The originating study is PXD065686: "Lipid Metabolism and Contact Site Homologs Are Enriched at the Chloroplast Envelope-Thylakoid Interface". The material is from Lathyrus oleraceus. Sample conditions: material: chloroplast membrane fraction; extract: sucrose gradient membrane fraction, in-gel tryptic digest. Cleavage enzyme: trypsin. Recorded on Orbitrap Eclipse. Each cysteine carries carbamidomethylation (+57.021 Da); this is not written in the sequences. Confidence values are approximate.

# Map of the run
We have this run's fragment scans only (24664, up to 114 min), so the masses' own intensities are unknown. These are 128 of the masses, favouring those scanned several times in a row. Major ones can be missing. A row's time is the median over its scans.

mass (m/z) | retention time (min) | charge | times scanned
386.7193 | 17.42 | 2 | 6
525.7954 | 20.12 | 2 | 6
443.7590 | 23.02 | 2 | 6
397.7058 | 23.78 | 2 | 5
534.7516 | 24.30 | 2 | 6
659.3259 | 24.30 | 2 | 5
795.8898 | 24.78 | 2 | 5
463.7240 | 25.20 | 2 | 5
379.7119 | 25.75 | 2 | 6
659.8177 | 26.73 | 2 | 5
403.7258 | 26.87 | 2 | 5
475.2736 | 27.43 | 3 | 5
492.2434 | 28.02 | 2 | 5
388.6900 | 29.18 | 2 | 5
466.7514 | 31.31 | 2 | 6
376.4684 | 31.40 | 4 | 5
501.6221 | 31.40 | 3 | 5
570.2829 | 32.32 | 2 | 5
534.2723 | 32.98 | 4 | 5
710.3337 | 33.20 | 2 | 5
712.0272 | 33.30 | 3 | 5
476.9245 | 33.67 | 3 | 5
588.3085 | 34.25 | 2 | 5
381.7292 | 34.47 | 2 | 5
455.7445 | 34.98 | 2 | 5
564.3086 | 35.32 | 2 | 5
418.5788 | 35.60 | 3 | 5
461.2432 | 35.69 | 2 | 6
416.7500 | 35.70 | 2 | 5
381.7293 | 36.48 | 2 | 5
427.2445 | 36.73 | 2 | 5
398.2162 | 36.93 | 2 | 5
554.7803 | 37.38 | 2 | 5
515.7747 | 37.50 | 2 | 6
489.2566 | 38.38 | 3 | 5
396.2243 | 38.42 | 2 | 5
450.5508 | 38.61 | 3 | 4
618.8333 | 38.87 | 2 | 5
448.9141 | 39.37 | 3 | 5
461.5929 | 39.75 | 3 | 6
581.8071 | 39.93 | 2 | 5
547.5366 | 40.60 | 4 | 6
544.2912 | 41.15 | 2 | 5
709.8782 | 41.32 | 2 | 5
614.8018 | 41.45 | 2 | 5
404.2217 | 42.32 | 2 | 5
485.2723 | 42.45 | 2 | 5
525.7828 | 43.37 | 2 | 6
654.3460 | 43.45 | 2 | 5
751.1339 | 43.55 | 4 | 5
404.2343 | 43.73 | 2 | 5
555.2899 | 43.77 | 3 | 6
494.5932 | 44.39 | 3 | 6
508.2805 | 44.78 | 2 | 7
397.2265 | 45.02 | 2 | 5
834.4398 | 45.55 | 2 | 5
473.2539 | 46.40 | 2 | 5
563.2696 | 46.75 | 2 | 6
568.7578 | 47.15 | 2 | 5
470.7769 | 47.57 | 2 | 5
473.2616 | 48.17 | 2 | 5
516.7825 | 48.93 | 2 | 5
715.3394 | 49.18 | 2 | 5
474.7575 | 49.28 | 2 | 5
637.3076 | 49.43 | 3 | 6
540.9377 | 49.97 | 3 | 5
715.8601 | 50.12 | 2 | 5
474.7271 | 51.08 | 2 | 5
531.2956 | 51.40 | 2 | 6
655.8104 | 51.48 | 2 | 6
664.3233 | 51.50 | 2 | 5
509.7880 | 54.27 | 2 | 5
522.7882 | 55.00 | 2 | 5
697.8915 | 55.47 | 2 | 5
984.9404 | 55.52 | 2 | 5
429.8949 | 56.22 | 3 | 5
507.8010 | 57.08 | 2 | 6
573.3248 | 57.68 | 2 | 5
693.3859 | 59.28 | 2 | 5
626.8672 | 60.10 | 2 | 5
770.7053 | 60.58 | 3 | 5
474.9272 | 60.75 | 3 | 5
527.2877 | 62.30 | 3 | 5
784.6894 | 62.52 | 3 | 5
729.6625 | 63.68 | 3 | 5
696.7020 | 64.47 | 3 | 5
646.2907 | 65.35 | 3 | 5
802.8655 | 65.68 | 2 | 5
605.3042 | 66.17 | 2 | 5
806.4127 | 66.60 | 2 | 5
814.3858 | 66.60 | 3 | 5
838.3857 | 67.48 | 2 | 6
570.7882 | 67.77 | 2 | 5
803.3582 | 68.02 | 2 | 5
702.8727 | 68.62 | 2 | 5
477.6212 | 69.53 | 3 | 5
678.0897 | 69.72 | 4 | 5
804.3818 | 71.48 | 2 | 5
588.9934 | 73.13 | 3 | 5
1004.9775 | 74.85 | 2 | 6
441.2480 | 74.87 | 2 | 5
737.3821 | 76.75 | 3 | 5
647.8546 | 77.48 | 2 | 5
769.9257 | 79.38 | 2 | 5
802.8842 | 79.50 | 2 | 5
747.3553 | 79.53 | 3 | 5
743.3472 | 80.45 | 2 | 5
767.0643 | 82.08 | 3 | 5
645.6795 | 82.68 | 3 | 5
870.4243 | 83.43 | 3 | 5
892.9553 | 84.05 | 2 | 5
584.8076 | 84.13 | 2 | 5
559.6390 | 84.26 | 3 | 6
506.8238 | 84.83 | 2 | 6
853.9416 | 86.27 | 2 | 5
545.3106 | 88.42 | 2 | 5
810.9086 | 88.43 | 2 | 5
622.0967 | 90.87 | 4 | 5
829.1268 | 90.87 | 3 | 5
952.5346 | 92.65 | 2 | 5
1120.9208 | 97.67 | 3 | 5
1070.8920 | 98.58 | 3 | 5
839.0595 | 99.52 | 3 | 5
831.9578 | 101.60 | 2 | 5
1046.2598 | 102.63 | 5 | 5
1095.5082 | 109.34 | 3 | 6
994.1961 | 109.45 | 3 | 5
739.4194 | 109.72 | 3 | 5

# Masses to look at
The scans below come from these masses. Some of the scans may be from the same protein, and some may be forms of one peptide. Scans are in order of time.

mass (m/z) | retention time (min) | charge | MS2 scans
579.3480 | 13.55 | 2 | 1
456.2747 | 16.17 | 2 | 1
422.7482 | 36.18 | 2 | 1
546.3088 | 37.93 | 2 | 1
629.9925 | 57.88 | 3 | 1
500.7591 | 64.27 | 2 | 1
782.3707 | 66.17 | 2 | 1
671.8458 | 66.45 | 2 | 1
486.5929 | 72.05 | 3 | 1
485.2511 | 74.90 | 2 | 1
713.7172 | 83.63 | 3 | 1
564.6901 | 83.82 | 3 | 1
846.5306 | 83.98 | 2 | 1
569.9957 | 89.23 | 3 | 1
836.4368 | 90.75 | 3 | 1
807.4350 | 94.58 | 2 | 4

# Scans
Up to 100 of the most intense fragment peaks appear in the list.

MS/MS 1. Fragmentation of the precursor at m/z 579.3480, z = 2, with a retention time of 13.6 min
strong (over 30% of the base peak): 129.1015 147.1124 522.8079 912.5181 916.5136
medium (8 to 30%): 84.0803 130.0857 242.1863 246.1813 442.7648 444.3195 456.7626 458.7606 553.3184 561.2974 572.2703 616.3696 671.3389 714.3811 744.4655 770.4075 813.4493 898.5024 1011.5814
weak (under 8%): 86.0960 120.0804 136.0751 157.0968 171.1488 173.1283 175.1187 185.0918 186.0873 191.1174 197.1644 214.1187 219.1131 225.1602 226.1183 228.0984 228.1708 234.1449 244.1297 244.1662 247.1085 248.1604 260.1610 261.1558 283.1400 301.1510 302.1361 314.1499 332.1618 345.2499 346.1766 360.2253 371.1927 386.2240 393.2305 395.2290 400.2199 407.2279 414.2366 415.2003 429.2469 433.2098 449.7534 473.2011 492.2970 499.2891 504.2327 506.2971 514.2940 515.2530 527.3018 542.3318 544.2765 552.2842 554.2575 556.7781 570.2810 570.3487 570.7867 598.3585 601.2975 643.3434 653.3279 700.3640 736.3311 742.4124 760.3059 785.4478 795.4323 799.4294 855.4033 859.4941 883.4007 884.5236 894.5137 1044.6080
Ranking:
- LKGDKGDVVVK: very high
Fragment ions: 147.1124 y1; 246.1813 y2; 345.2499 y3; 444.3195 y4; 616.3696 y6; 744.4655 y7; 859.4941 y8; 916.5136 y9; 458.7606 y9²⁺; 1044.6080 y10; 522.8079 y10²⁺; 242.1863 b2; 414.2366 b4; 542.3318 b5; 714.3811 b7; 813.4493 b8; 407.2279 b8²⁺; 912.5181 b9; 456.7626 b9²⁺; 1011.5814 b10; 506.2971 b10²⁺; 129.1015 y1-H2O; 130.0857 y1-NH3; 228.1708 y2-H2O; 598.3585 y6-H2O; 898.5024 y9-H2O; 449.7534 y9-H2O²⁺; 514.2940 y10-NH3²⁺; 225.1602 b2-NH3; 795.4323 b8-H2O; 894.5137 b9-H2O; 884.5236 a9; 570.3487 precursor-H2O²⁺; 244.1297 internal DK; 301.1510 internal KGD; 371.1927 internal GDVV; 400.2199 internal KGDV; 429.2469 internal KGDK; 84.0803 imm. K-NH3; 86.0960 imm. L/I

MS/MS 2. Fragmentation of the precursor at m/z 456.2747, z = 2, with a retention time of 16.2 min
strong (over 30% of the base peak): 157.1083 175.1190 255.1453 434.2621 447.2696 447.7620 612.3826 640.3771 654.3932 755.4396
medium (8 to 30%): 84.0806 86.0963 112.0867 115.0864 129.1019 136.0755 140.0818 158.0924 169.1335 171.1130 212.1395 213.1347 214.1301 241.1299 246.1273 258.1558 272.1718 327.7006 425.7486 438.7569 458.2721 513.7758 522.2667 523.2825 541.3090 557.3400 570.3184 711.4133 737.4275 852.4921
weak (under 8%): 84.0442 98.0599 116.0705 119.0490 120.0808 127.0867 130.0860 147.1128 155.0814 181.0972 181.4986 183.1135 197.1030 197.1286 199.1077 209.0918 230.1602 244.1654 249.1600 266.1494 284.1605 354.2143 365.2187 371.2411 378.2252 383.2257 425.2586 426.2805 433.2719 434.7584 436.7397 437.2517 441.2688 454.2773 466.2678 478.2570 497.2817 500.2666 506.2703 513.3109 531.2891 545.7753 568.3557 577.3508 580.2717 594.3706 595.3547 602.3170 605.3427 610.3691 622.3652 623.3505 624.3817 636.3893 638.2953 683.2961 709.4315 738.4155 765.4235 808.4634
Ranking:
- RTPVSVPR: very high
Fragment ions: 175.1190 y1; 272.1718 y2; 371.2411 y3; 458.2721 y4; 557.3400 y5; 654.3932 y6; 327.7006 y6²⁺; 755.4396 y7; 378.2252 y7²⁺; 258.1558 b2; 454.2773 b4; 541.3090 b5; 640.3771 b6; 737.4275 b7; 157.1083 y1-H2O; 158.0924 y1-NH3; 255.1453 y2-NH3; 354.2143 y3-NH3; 738.4155 y7-NH3; 241.1299 b2-NH3; 437.2517 b4-NH3; 622.3652 b6-H2O; 623.3505 b6-NH3; 230.1602 a2; 426.2805 a4; 513.3109 a5; 612.3826 a6; 709.4315 a7; 447.2696 precursor-H2O²⁺; 447.7620 precursor-NH3²⁺; 169.1335 internal PV-CO; 171.1130 internal TP-CO; 181.0972 internal TP-H2O; 197.1286 internal PV; 199.1077 internal TP; 266.1494 internal PVS-H2O; 284.1605 internal PVS; 383.2257 internal PVSV; 112.0867 imm. R-NH3

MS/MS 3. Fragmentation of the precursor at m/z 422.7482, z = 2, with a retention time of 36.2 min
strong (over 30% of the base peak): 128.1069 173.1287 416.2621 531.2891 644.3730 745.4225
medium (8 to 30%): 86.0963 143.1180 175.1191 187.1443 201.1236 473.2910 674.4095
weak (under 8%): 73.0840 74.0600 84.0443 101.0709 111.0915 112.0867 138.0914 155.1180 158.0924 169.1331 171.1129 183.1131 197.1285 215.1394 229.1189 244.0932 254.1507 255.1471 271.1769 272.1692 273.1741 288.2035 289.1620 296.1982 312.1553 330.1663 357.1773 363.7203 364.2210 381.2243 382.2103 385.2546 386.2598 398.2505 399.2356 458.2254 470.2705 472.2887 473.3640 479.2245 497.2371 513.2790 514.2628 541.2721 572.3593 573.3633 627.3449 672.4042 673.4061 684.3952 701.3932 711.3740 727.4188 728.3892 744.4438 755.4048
Ranking:
- VTIDQLR: very high
Fragment ions: 175.1191 y1; 288.2035 y2; 416.2621 y3; 531.2891 y4; 644.3730 y5; 745.4225 y6; 201.1236 b2; 158.0924 y1-NH3; 271.1769 y2-NH3; 398.2505 y3-H2O; 399.2356 y3-NH3; 513.2790 y4-H2O; 514.2628 y4-NH3; 627.3449 y5-NH3; 728.3892 y6-NH3; 183.1131 b2-H2O; 296.1982 b3-H2O; 173.1287 a2; 187.1443 internal TI-CO; 197.1285 internal TI-H2O; 215.1394 internal TI; 229.1189 internal ID; 244.0932 internal DQ; 312.1553 internal TID-H2O; 330.1663 internal TID; 357.1773 internal IDQ; 458.2254 internal TIDQ; 74.0600 imm. T; 84.0443 imm. Q-NH3; 86.0963 imm. L/I; 101.0709 imm. Q; 112.0867 imm. R-NH3

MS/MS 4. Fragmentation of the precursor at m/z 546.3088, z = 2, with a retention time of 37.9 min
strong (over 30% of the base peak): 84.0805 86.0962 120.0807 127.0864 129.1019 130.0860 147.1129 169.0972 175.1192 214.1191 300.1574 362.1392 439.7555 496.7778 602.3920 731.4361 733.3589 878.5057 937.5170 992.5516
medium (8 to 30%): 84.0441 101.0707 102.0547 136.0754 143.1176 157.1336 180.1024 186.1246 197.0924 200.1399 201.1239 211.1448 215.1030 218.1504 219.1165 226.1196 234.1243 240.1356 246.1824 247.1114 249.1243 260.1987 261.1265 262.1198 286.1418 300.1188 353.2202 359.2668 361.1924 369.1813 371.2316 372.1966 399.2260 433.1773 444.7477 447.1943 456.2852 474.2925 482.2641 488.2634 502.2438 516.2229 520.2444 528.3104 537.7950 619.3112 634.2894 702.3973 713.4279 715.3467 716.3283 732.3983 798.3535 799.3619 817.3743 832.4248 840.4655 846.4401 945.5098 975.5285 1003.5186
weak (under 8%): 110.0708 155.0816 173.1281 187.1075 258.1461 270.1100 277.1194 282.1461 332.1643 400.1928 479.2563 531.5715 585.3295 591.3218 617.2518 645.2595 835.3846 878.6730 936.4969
Ranking:
- VNFEKDVLK: very high
Fragment ions: 147.1129 y1; 260.1987 y2; 359.2668 y3; 474.2925 y4; 602.3920 y5; 731.4361 y6; 878.5057 y7; 439.7555 y7²⁺; 992.5516 y8; 496.7778 y8²⁺; 214.1191 b2; 361.1924 b3; 733.3589 b6; 832.4248 b7; 945.5098 b8; 129.1019 y1-H2O; 130.0860 y1-NH3; 456.2852 y4-H2O; 713.4279 y6-H2O; 975.5285 y8-NH3; 488.2634 y8-NH3²⁺; 197.0924 b2-NH3; 715.3467 b6-H2O; 716.3283 b6-NH3; 186.1246 a2; 537.7950 precursor-NH3²⁺; 187.1075 internal DV-CO; 215.1030 internal DV; 234.1243 internal NF-CO; 240.1356 internal EK-H2O; 249.1243 internal FE-CO; 258.1461 internal EK; 262.1198 internal NF; 277.1194 internal FE; 520.2444 internal FEKD; 84.0441 imm. E-H2O; 84.0805 imm. K-NH3; 86.0962 imm. L/I; 102.0547 imm. E; 120.0807 imm. F

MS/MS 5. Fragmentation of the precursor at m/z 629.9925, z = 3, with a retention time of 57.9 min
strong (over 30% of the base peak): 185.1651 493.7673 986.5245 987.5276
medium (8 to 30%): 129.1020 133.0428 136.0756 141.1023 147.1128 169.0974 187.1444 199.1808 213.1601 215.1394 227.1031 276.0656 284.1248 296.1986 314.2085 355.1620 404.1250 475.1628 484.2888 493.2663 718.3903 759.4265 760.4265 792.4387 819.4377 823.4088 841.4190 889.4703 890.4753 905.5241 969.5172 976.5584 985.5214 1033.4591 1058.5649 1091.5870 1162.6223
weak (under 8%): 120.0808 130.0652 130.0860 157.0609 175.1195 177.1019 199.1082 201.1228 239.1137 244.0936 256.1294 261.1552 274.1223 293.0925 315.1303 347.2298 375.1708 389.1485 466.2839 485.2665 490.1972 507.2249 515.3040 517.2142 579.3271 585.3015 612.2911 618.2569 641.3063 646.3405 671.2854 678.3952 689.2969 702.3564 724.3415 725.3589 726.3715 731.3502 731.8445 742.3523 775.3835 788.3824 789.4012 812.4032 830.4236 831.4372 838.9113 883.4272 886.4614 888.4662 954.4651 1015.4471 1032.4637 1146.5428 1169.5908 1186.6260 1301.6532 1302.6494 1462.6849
Ranking:
- LVTLCDQAPATSFHTVK: very high
Fragment ions: 147.1128 y1; 347.2298 y3; 484.2888 y4; 718.3903 y6; 819.4377 y7; 890.4753 y8; 987.5276 y9; 1058.5649 y10; 1186.6260 y11; 1301.6532 y12; 731.3502 y13²⁺; 213.1601 b2; 314.2085 b3; 702.3564 b6; 129.1020 y1-H2O; 130.0860 y1-NH3; 969.5172 y9-H2O; 485.2665 y9-H2O²⁺; 1169.5908 y11-NH3; 585.3015 y11-NH3²⁺; 296.1986 b3-H2O; 812.4032 b7-H2O; 185.1651 a2; 315.1303 internal DQA; 375.1708 internal TLC; 389.1485 internal LCD; 404.1250 internal CDQ; 475.1628 internal CDQA; 490.1972 internal TLCD; 641.3063 internal PATSFH; 120.0808 imm. F; 133.0428 imm. C(cam); 1302.6494 y12 isotope

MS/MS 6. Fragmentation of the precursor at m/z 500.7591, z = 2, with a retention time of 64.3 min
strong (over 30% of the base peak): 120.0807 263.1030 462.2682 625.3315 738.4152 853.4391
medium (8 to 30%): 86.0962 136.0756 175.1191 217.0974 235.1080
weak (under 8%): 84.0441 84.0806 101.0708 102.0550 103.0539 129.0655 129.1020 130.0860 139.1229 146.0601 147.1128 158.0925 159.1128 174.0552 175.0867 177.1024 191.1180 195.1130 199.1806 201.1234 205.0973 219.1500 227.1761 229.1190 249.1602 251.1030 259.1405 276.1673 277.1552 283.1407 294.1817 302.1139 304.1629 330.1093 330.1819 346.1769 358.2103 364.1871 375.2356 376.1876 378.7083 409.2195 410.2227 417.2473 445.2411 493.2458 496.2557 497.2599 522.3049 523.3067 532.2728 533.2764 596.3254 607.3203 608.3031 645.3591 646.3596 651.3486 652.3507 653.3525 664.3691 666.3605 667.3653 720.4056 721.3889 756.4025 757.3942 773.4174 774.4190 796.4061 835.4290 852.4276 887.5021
Ranking:
- FDLYSVTR: very high
Fragment ions: 175.1191 y1; 276.1673 y2; 375.2356 y3; 462.2682 y4; 625.3315 y5; 738.4152 y6; 853.4391 y7; 263.1030 b2; 376.1876 b3; 158.0925 y1-NH3; 259.1405 y2-NH3; 358.2103 y3-NH3; 445.2411 y4-NH3; 607.3203 y5-H2O; 608.3031 y5-NH3; 304.1629 y5-H2O²⁺; 720.4056 y6-H2O; 721.3889 y6-NH3; 835.4290 y7-H2O; 235.1080 a2; 201.1234 internal VT; 229.1190 internal DL; 249.1602 internal LY-CO; 251.1030 internal YS; 277.1552 internal LY; 346.1769 internal LYS-H2O; 364.1871 internal LYS; 86.0962 imm. L/I; 120.0807 imm. F; 136.0756 imm. Y
Probable second peptide in the scan: LLQLDIER (2+), giving 227.1761 b2; 417.2473 y3; 532.2728 y4; 645.3591 y5; 773.4174 y6

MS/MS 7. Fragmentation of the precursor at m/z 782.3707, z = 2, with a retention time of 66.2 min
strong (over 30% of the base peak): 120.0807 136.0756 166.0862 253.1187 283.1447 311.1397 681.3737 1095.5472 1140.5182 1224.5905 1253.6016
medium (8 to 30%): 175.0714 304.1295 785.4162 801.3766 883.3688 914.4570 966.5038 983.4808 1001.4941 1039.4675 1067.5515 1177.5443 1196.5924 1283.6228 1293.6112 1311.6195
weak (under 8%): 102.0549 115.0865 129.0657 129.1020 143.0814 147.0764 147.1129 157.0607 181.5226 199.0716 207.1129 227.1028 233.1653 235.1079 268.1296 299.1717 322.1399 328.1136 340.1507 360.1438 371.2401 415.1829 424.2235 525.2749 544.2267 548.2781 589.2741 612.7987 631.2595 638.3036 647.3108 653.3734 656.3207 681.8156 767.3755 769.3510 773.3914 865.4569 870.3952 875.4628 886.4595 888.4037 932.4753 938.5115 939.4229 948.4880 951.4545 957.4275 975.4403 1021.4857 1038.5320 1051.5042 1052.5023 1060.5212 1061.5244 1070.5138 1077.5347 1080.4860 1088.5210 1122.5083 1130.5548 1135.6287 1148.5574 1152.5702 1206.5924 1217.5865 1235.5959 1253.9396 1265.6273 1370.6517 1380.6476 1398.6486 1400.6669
Ranking:
- YFLTRPSTEESSF: very high
Fragment ions: 166.0862 y1; 253.1187 y2; 340.1507 y3; 883.3688 y8; 1039.4675 y9; 1140.5182 y10; 1253.6016 y11; 1400.6669 y12; 311.1397 b2; 424.2235 b3; 525.2749 b4; 681.3737 b5; 865.4569 b7; 966.5038 b8; 1095.5472 b9; 548.2781 b9²⁺; 1224.5905 b10; 612.7987 b10²⁺; 1311.6195 b11; 656.3207 b11²⁺; 1398.6486 b12; 235.1079 y2-H2O; 322.1399 y3-H2O; 1122.5083 y10-H2O; 1235.5959 y11-H2O; 948.4880 b8-H2O; 1077.5347 b9-H2O; 1293.6112 b11-H2O; 647.3108 b11-H2O²⁺; 1380.6476 b12-H2O; 283.1447 a2; 653.3734 a5; 938.5115 a8; 1067.5515 a9; 1196.5924 a10; 1283.6228 a11; 1370.6517 a12; 147.0764 internal SS-CO; 157.0607 internal SS-H2O; 175.0714 internal SS; 371.2401 internal LTR; 415.1829 internal PSTE; 544.2267 internal PSTEE; 631.2595 internal PSTEES; 102.0549 imm. E; 120.0807 imm. F; 136.0756 imm. Y

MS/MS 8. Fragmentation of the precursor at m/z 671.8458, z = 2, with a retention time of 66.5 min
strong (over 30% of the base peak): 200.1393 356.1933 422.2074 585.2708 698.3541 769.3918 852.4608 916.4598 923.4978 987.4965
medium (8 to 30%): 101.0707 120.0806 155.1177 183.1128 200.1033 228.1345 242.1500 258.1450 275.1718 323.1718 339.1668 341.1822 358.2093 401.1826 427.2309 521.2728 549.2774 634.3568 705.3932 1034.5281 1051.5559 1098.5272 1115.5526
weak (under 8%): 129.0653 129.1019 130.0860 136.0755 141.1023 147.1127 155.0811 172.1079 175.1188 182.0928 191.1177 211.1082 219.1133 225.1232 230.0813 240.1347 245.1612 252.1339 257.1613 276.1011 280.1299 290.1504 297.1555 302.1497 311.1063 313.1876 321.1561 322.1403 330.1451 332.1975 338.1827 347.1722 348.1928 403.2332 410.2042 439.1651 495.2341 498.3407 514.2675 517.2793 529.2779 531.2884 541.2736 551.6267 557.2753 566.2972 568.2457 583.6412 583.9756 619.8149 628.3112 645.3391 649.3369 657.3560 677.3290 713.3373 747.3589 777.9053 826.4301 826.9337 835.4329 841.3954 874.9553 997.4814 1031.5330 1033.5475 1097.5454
Ranking:
- NLQAFALYM(ox)QK: very high
Fragment ions: 147.1127 y1; 275.1718 y2; 422.2074 y3; 585.2708 y4; 698.3541 y5; 769.3918 y6; 916.4598 y7; 987.4965 y8; 1115.5526 y9; 228.1345 b2; 356.1933 b3; 427.2309 b4; 645.3391 b6; 129.1019 y1-H2O; 130.0860 y1-NH3; 257.1613 y2-H2O; 258.1450 y2-NH3; 358.2093 y3-CH4SO; 521.2728 y4-CH4SO; 568.2457 y4-NH3; 634.3568 y5-CH4SO; 705.3932 y6-CH4SO; 852.4608 y7-CH4SO; 923.4978 y8-CH4SO; 1051.5559 y9-CH4SO; 1098.5272 y9-NH3; 211.1082 b2-NH3; 338.1827 b3-H2O; 339.1668 b3-NH3; 410.2042 b4-NH3; 557.2753 b5-NH3; 628.3112 b6-NH3; 200.1393 a2; 172.1079 internal QA-CO; 191.1177 internal AF-CO; 200.1033 internal QA; 219.1133 internal AF; 242.1500 internal LQ; 276.1011 internal M(ox)Q; 290.1504 internal AFA; 311.1063 internal YM(ox); 313.1876 internal LQA; 332.1975 internal FAL; 347.1722 internal QAF; 348.1928 internal ALY; 403.2332 internal AFAL; 439.1651 internal YM(ox)Q; 101.0707 imm. Q; 120.0806 imm. F; 136.0755 imm. Y

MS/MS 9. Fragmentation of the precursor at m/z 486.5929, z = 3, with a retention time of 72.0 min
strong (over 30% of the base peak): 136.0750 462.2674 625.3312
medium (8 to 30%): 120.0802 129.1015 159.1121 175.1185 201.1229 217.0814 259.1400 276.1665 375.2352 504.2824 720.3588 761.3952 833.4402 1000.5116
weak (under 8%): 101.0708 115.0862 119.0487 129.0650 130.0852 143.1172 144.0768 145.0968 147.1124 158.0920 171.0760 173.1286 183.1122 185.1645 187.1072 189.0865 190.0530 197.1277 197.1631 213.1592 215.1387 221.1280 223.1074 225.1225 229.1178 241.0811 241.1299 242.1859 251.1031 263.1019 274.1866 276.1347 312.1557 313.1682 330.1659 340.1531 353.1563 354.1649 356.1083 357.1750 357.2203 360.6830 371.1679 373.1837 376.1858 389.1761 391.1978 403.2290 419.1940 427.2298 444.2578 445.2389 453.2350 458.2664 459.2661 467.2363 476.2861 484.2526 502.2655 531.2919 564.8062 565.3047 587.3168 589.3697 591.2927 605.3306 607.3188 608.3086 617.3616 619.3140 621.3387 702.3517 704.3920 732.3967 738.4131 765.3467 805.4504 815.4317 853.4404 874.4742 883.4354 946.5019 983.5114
Compared with scan 6, this peptide measures about 457.25 Da heavier. The peaks in common include that scan's y1, y2, y3, y4, y5, y6 and y7. Moved by the same mass: that scan's b2 to 720.3588 (b6 here), b3 to 833.4402 (b7 here).
Ranking:
- TDIKFDLYSVTR: very high
Fragment ions: 175.1185 y1; 276.1665 y2; 375.2352 y3; 462.2674 y4; 625.3312 y5; 313.1682 y5²⁺; 738.4131 y6; 853.4404 y7; 427.2298 y7²⁺; 1000.5116 y8; 564.8062 y9²⁺; 217.0814 b2; 330.1659 b3; 458.2664 b4; 605.3306 b5; 720.3588 b6; 360.6830 b6²⁺; 833.4402 b7; 158.0920 y1-NH3; 259.1400 y2-NH3; 357.2203 y3-H2O; 444.2578 y4-H2O; 445.2389 y4-NH3; 607.3188 y5-H2O; 608.3086 y5-NH3; 312.1557 b3-H2O; 587.3168 b5-H2O; 702.3517 b6-H2O; 815.4317 b7-H2O; 189.0865 a2; 805.4504 a7; 159.1121 internal SV-CO; 173.1286 internal VT-CO; 183.1122 internal VT-H2O; 187.1072 internal SV; 201.1229 internal VT; 223.1074 internal YS-CO; 229.1178 internal DI; 242.1859 internal IK; 251.1031 internal YS; 263.1019 internal FD; 376.1858 internal FDL; 391.1978 internal KFD; 504.2824 internal DIKF; 120.0802 imm. F; 136.0750 imm. Y

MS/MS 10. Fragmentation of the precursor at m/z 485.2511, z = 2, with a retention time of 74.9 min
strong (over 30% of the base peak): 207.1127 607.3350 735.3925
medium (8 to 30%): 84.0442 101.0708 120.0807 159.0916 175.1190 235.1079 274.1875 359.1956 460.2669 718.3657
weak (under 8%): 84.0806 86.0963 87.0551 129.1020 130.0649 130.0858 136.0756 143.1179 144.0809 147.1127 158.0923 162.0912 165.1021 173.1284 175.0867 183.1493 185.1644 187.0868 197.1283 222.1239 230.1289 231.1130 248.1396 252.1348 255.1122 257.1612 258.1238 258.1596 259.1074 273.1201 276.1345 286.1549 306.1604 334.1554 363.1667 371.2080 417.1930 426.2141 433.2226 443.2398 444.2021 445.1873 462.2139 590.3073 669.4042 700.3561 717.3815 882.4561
Ranking:
- SFQFWVR: very high
Fragment ions: 175.1190 y1; 274.1875 y2; 460.2669 y3; 607.3350 y4; 735.3925 y5; 882.4561 y6; 235.1079 b2; 363.1667 b3; 158.0923 y1-NH3; 257.1612 y2-NH3; 443.2398 y3-NH3; 590.3073 y4-NH3; 718.3657 y5-NH3; 433.2226 y6-NH3²⁺; 207.1127 a2; 248.1396 internal FQ-CO; 258.1596 internal WV-CO; 276.1345 internal FQ; 286.1549 internal WV; 306.1604 internal FW-CO; 334.1554 internal FW; 462.2139 internal QFW; 84.0442 imm. Q-NH3; 101.0708 imm. Q; 120.0807 imm. F; 159.0916 imm. W

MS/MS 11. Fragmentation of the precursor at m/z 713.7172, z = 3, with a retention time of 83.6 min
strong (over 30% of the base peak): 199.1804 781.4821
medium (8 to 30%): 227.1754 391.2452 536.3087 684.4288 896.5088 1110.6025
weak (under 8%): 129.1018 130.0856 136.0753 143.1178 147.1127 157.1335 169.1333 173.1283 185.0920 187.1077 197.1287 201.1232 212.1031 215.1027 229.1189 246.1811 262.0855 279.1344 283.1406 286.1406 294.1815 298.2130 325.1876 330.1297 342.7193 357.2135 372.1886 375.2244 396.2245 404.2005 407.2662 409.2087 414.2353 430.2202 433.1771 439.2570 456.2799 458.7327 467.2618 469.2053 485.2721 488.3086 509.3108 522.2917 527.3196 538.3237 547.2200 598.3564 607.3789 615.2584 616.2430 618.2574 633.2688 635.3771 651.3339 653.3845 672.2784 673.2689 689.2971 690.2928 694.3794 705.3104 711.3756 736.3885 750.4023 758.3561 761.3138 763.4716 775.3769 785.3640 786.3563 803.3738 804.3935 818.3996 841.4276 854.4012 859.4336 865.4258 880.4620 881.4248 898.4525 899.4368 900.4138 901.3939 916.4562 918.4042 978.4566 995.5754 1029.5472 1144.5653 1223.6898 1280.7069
Ranking:
- IIAGTAANM(ox)GIDVDPPVLEVK: very high
Fragment ions: 147.1127 y1; 246.1811 y2; 375.2244 y3; 488.3086 y4; 684.4288 y6; 342.7193 y6²⁺; 781.4821 y7; 391.2452 y7²⁺; 896.5088 y8; 995.5754 y9; 1110.6025 y10; 1223.6898 y11; 1280.7069 y12; 227.1754 b2; 298.2130 b3; 456.2799 b5; 527.3196 b6; 598.3564 b7; 859.4336 b9; 916.4562 b10; 1029.5472 b11; 1144.5653 b12; 129.1018 y1-H2O; 130.0856 y1-NH3; 357.2135 y3-H2O; 763.4716 y7-H2O; 509.3108 b6-H2O; 841.4276 b9-H2O; 898.4525 b10-H2O; 899.4368 b10-NH3; 199.1804 a2; 169.1333 internal PV-CO; 187.1077 internal DV-CO; 197.1287 internal PV; 201.1232 internal ID-CO; 215.1027 internal DV; 229.1189 internal ID; 262.0855 internal NM(ox); 286.1406 internal GID; 294.1815 internal PPV; 330.1297 internal DVD; 407.2662 internal PPVL; 409.2087 internal VDPP; 433.1771 internal M(ox)GID; 439.2570 internal PVLE; 536.3087 internal PPVLE; 538.3237 internal PVLEV; 635.3771 internal PPVLEV

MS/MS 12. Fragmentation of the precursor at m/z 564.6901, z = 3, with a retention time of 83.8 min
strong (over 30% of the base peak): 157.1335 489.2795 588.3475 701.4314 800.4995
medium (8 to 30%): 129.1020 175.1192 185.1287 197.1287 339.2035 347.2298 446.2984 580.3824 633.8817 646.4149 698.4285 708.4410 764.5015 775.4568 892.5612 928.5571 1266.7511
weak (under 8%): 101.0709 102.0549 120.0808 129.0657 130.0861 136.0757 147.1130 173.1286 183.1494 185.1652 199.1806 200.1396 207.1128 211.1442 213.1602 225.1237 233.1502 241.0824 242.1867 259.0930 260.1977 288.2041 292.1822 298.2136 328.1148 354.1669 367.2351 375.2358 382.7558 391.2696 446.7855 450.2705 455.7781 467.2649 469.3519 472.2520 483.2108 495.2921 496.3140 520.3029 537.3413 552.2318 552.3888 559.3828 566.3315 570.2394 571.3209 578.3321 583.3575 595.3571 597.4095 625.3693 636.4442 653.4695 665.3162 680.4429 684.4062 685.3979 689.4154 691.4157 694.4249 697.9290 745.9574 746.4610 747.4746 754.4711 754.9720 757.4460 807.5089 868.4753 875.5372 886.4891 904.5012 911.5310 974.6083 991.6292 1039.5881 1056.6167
Ranking:
- AIIKPLQQVLVNSLR: very high
Fragment ions: 175.1192 y1; 288.2041 y2; 375.2358 y3; 489.2795 y4; 588.3475 y5; 701.4314 y6; 800.4995 y7; 928.5571 y8; 1056.6167 y9; 1266.7511 y11; 633.8817 y11²⁺; 697.9290 y12²⁺; 754.4711 y13²⁺; 185.1287 b2; 298.2136 b3; 636.4442 b6; 764.5015 b7; 382.7558 b7²⁺; 892.5612 b8; 446.7855 b8²⁺; 991.6292 b9; 496.3140 b9²⁺; 472.2520 y4-NH3; 571.3209 y5-NH3; 684.4062 y6-NH3; 911.5310 y8-NH3; 455.7781 y8-H2O²⁺; 1039.5881 y9-NH3; 520.3029 y9-NH3²⁺; 625.3693 y11-NH3²⁺; 689.4154 y12-NH3²⁺; 745.9574 y13-NH3²⁺; 747.4746 b7-NH3; 875.5372 b8-NH3; 974.6083 b9-NH3; 694.4249 b13-NH3²⁺; 157.1335 a2; 183.1494 internal PL-CO; 185.1652 internal VL-CO; 211.1442 internal PL; 213.1602 internal VL; 242.1867 internal IK; 339.2035 internal PLQ; 467.2649 internal PLQQ; 566.3315 internal PLQQV; 101.0709 imm. Q; 698.4285 y12²⁺ isotope; 746.4610 y13-NH3²⁺ isotope; 754.9720 y13²⁺ isotope

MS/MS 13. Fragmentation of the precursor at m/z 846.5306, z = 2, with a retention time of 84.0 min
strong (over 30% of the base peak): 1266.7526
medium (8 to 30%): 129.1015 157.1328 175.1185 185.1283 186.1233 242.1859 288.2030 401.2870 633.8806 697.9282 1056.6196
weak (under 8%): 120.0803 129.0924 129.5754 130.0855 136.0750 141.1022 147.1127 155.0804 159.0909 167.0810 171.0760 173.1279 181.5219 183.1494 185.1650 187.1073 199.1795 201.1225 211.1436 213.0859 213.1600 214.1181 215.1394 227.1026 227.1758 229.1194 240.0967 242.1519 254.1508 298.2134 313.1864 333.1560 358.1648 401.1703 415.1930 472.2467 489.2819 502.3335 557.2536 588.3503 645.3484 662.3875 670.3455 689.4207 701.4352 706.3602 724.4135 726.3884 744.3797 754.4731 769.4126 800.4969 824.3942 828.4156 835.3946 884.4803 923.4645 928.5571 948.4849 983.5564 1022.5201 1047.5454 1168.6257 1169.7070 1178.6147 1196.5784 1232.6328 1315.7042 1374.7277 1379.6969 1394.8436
The same neutral mass as scan 12, in a different charge state and at about the same time. Recurring here: that scan's y6, y7, y8, y9, y11, y11²⁺, y12²⁺ and y13²⁺.
Ranking:
- AIIKPLQQVLVNSLR: very high
Fragment ions: 175.1185 y1; 288.2030 y2; 489.2819 y4; 588.3503 y5; 701.4352 y6; 800.4969 y7; 928.5571 y8; 1056.6196 y9; 1169.7070 y10; 1266.7526 y11; 633.8806 y11²⁺; 1394.8436 y12; 697.9282 y12²⁺; 754.4731 y13²⁺; 185.1283 b2; 298.2134 b3; 472.2467 y4-NH3; 689.4207 y12-NH3²⁺; 157.1328 a2; 173.1279 internal SL-CO; 183.1494 internal PL-CO; 185.1650 internal VL-CO; 186.1233 internal VN-CO; 199.1795 internal II-CO; 201.1225 internal SL; 211.1436 internal PL; 213.1600 internal VL; 214.1181 internal VN; 227.1758 internal II; 242.1519 internal LQ; 242.1859 internal IK

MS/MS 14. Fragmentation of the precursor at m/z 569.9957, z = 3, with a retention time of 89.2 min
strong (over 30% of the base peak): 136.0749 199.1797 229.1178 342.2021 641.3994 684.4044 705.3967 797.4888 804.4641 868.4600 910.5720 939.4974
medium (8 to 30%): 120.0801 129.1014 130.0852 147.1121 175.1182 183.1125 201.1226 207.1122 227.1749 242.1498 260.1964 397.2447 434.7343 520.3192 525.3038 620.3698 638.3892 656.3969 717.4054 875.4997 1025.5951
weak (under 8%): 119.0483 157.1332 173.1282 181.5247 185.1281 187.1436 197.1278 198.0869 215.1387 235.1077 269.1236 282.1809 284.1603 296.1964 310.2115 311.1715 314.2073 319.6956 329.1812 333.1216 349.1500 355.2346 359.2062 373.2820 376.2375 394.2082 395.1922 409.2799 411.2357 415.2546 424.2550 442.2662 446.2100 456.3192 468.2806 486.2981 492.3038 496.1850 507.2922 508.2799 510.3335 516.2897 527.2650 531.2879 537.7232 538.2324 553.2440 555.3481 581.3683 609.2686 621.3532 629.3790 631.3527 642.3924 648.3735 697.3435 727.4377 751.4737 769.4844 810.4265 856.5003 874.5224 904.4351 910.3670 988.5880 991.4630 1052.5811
Ranking:
- ILQSLTLAYGQM(ox)ILK: very high
Fragment ions: 147.1121 y1; 260.1964 y2; 373.2820 y3; 187.1436 y3²⁺; 520.3192 y4; 648.3735 y5; 705.3967 y6; 868.4600 y7; 434.7343 y7²⁺; 939.4974 y8; 1052.5811 y9; 227.1749 b2; 355.2346 b3; 442.2662 b4; 555.3481 b5; 656.3969 b6; 769.4844 b7; 129.1014 y1-H2O; 130.0852 y1-NH3; 456.3192 y4-CH4SO; 631.3527 y5-NH3; 641.3994 y6-CH4SO; 804.4641 y7-CH4SO; 875.4997 y8-CH4SO; 988.5880 y9-CH4SO; 424.2550 b4-H2O; 638.3892 b6-H2O; 751.4737 b7-H2O; 199.1797 a2; 311.1715 internal LQS-H2O; 329.1812 internal LQS; 333.1216 internal GQM(ox); 349.1500 internal YGQ; 415.2546 internal SLTL; 446.2100 internal GQM(ox)I; 496.1850 internal YGQM(ox); 136.0749 imm. Y
Probable second peptide in the scan: LDIIDPALLR (2+), giving 175.1182 y1; 229.1178 b2; 342.2021 b3; 684.4044 y6; 797.4888 y7; 910.5720 y8; 1025.5951 y9

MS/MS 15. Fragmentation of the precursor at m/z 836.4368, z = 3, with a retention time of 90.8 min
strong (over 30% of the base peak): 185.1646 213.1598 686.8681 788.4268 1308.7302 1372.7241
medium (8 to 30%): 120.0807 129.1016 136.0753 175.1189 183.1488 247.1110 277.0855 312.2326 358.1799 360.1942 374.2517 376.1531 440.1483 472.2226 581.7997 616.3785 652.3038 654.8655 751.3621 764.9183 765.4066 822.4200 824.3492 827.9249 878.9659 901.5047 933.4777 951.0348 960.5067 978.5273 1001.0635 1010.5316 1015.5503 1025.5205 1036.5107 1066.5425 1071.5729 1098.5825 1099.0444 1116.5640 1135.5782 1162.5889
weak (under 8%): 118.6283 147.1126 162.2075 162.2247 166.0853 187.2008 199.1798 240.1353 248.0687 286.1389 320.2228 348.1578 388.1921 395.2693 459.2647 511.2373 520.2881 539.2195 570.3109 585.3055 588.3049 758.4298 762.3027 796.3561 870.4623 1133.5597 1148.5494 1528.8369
Ranking:
- VLVM(ox)EYIDGVPIM(ox)NLGDEIAKR: very high
Fragment ions: 175.1189 y1; 374.2517 y3; 616.3785 y5; 788.4268 y7; 901.5047 y8; 1015.5503 y9; 1162.5889 y10; 581.7997 y10²⁺; 1372.7241 y12; 686.8681 y12²⁺; 1528.8369 y14; 764.9183 y14²⁺; 822.4200 y15²⁺; 878.9659 y16²⁺; 960.5067 y17²⁺; 213.1598 b2; 312.2326 b3; 459.2647 b4; 588.3049 b5; 751.3621 b6; 1036.5107 b9; 1135.5782 b10; 1308.7302 y12-CH4SO; 654.8655 y12-CH4SO²⁺; 870.4623 y16-NH3²⁺; 1071.5729 b10-CH4SO; 185.1646 a2; 247.1110 internal VM(ox); 277.0855 internal M(ox)E; 286.1389 internal IDG; 358.1799 internal PIM(ox); 360.1942 internal LVM(ox); 376.1531 internal VM(ox)E; 440.1483 internal M(ox)EY; 472.2226 internal PIM(ox)N; 539.2195 internal VM(ox)EY; 585.3055 internal PIM(ox)NL; 136.0753 imm. Y

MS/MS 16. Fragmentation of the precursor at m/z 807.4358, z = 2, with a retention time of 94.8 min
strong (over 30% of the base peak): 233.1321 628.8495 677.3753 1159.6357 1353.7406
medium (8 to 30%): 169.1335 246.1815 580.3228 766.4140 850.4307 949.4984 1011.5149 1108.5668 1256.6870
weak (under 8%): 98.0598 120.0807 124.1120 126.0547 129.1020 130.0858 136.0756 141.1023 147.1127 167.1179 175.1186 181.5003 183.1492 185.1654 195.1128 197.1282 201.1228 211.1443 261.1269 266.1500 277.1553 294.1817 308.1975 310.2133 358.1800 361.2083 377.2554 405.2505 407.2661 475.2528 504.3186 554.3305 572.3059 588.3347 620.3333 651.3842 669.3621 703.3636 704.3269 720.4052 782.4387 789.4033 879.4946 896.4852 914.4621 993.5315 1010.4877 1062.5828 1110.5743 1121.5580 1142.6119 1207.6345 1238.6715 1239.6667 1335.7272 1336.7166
Ranking:
- M(ox)LPPPIVFDLNDVK: very high
Fragment ions: 147.1127 y1; 246.1815 y2; 361.2083 y3; 475.2528 y4; 588.3347 y5; 703.3636 y6; 850.4307 y7; 949.4984 y8; 1062.5828 y9; 1159.6357 y10; 580.3228 y10²⁺; 1256.6870 y11; 628.8495 y11²⁺; 1353.7406 y12; 677.3753 y12²⁺; 261.1269 b2; 358.1800 b3; 129.1020 y1-H2O; 130.0858 y1-NH3; 1142.6119 y10-NH3; 1238.6715 y11-H2O; 1239.6667 y11-NH3; 620.3333 y11-NH3²⁺; 1335.7272 y12-H2O; 1336.7166 y12-NH3; 197.1282 b2-CH4SO; 294.1817 b3-CH4SO; 233.1321 a2; 167.1179 internal PP-CO; 183.1492 internal LP-CO; 195.1128 internal PP; 211.1443 internal LP; 308.1975 internal LPP; 310.2133 internal PIV; 405.2505 internal LPPP; 407.2661 internal PPIV; 504.3186 internal PPPIV; 554.3305 internal PPIVF; 572.3059 internal PIVFD; 651.3842 internal PPPIVF; 669.3621 internal PPIVFD; 120.0807 imm. F

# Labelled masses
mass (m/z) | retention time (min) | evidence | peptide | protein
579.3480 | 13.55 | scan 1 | LKGDKGDVVVK | Protein kinase domain-containing protein (A0A9D4XA35)
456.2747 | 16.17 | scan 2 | RTPVSVPR | Protein kinase domain-containing protein (A0A9D4XA35)
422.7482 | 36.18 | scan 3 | VTIDQLR | Large ribosomal subunit protein uL11c (A0A9D5AIF5)
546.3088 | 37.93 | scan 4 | VNFEKDVLK | Protein kinase domain-containing protein (A0A9D4XA35)
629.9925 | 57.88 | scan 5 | LVTLCDQAPATSFHTVK | Protein kinase domain-containing protein (A0A9D4XA35)
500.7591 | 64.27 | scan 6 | FDLYSVTR | Protein kinase domain-containing protein (A0A9D4XA35)
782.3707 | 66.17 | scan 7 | YFLTRPSTEESSF | ACT domain-containing protein ACR (A0A9D5APB7)
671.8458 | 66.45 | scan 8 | NLQAFALYM(ox)QK | Protein kinase domain-containing protein (A0A9D4XA35)
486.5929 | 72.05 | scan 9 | TDIKFDLYSVTR | Protein kinase domain-containing protein (A0A9D4XA35)
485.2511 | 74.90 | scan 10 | SFQFWVR | Protein kinase domain-containing protein (A0A9D4XA35)
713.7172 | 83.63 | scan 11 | IIAGTAANM(ox)GIDVDPPVLEVK | Large ribosomal subunit protein uL11c (A0A9D5AIF5)
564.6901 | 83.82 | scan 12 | AIIKPLQQVLVNSLR | ACT domain-containing protein ACR (A0A9D5APB7)
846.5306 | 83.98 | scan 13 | AIIKPLQQVLVNSLR | ACT domain-containing protein ACR (A0A9D5APB7)
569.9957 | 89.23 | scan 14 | ILQSLTLAYGQM(ox)ILK | Protein kinase domain-containing protein (A0A9D4XA35)
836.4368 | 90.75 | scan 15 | VLVM(ox)EYIDGVPIM(ox)NLGDEIAKR | Protein kinase domain-containing protein (A0A9D4XA35)
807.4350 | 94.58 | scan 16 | M(ox)LPPPIVFDLNDVK | Protein kinase domain-containing protein (A0A9D4XA35)

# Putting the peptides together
- Scans 1, 2, 4, 5, 6, 8, 9, 10, 14, 15 and 16: 11 peptides of Protein kinase domain-containing protein (KIW84_041996, A0A9D4XA35). These scans cover residues 1-14, 27-33, 48-56, 104-120, 156-166, 182-204, 236-243, 253-274 and 290-304 of its 484 residues.
- Scans 3 and 11: 2 peptides of Large ribosomal subunit protein uL11c (KIW84_053169, A0A9D5AIF5). These scans cover residues 170-176 and 197-217 of its 222 residues.
- Scans 7, 12 and 13: 2 peptides of ACT domain-containing protein ACR (KIW84_058391, A0A9D5APB7). These scans cover residues 261-288 of its 288 residues.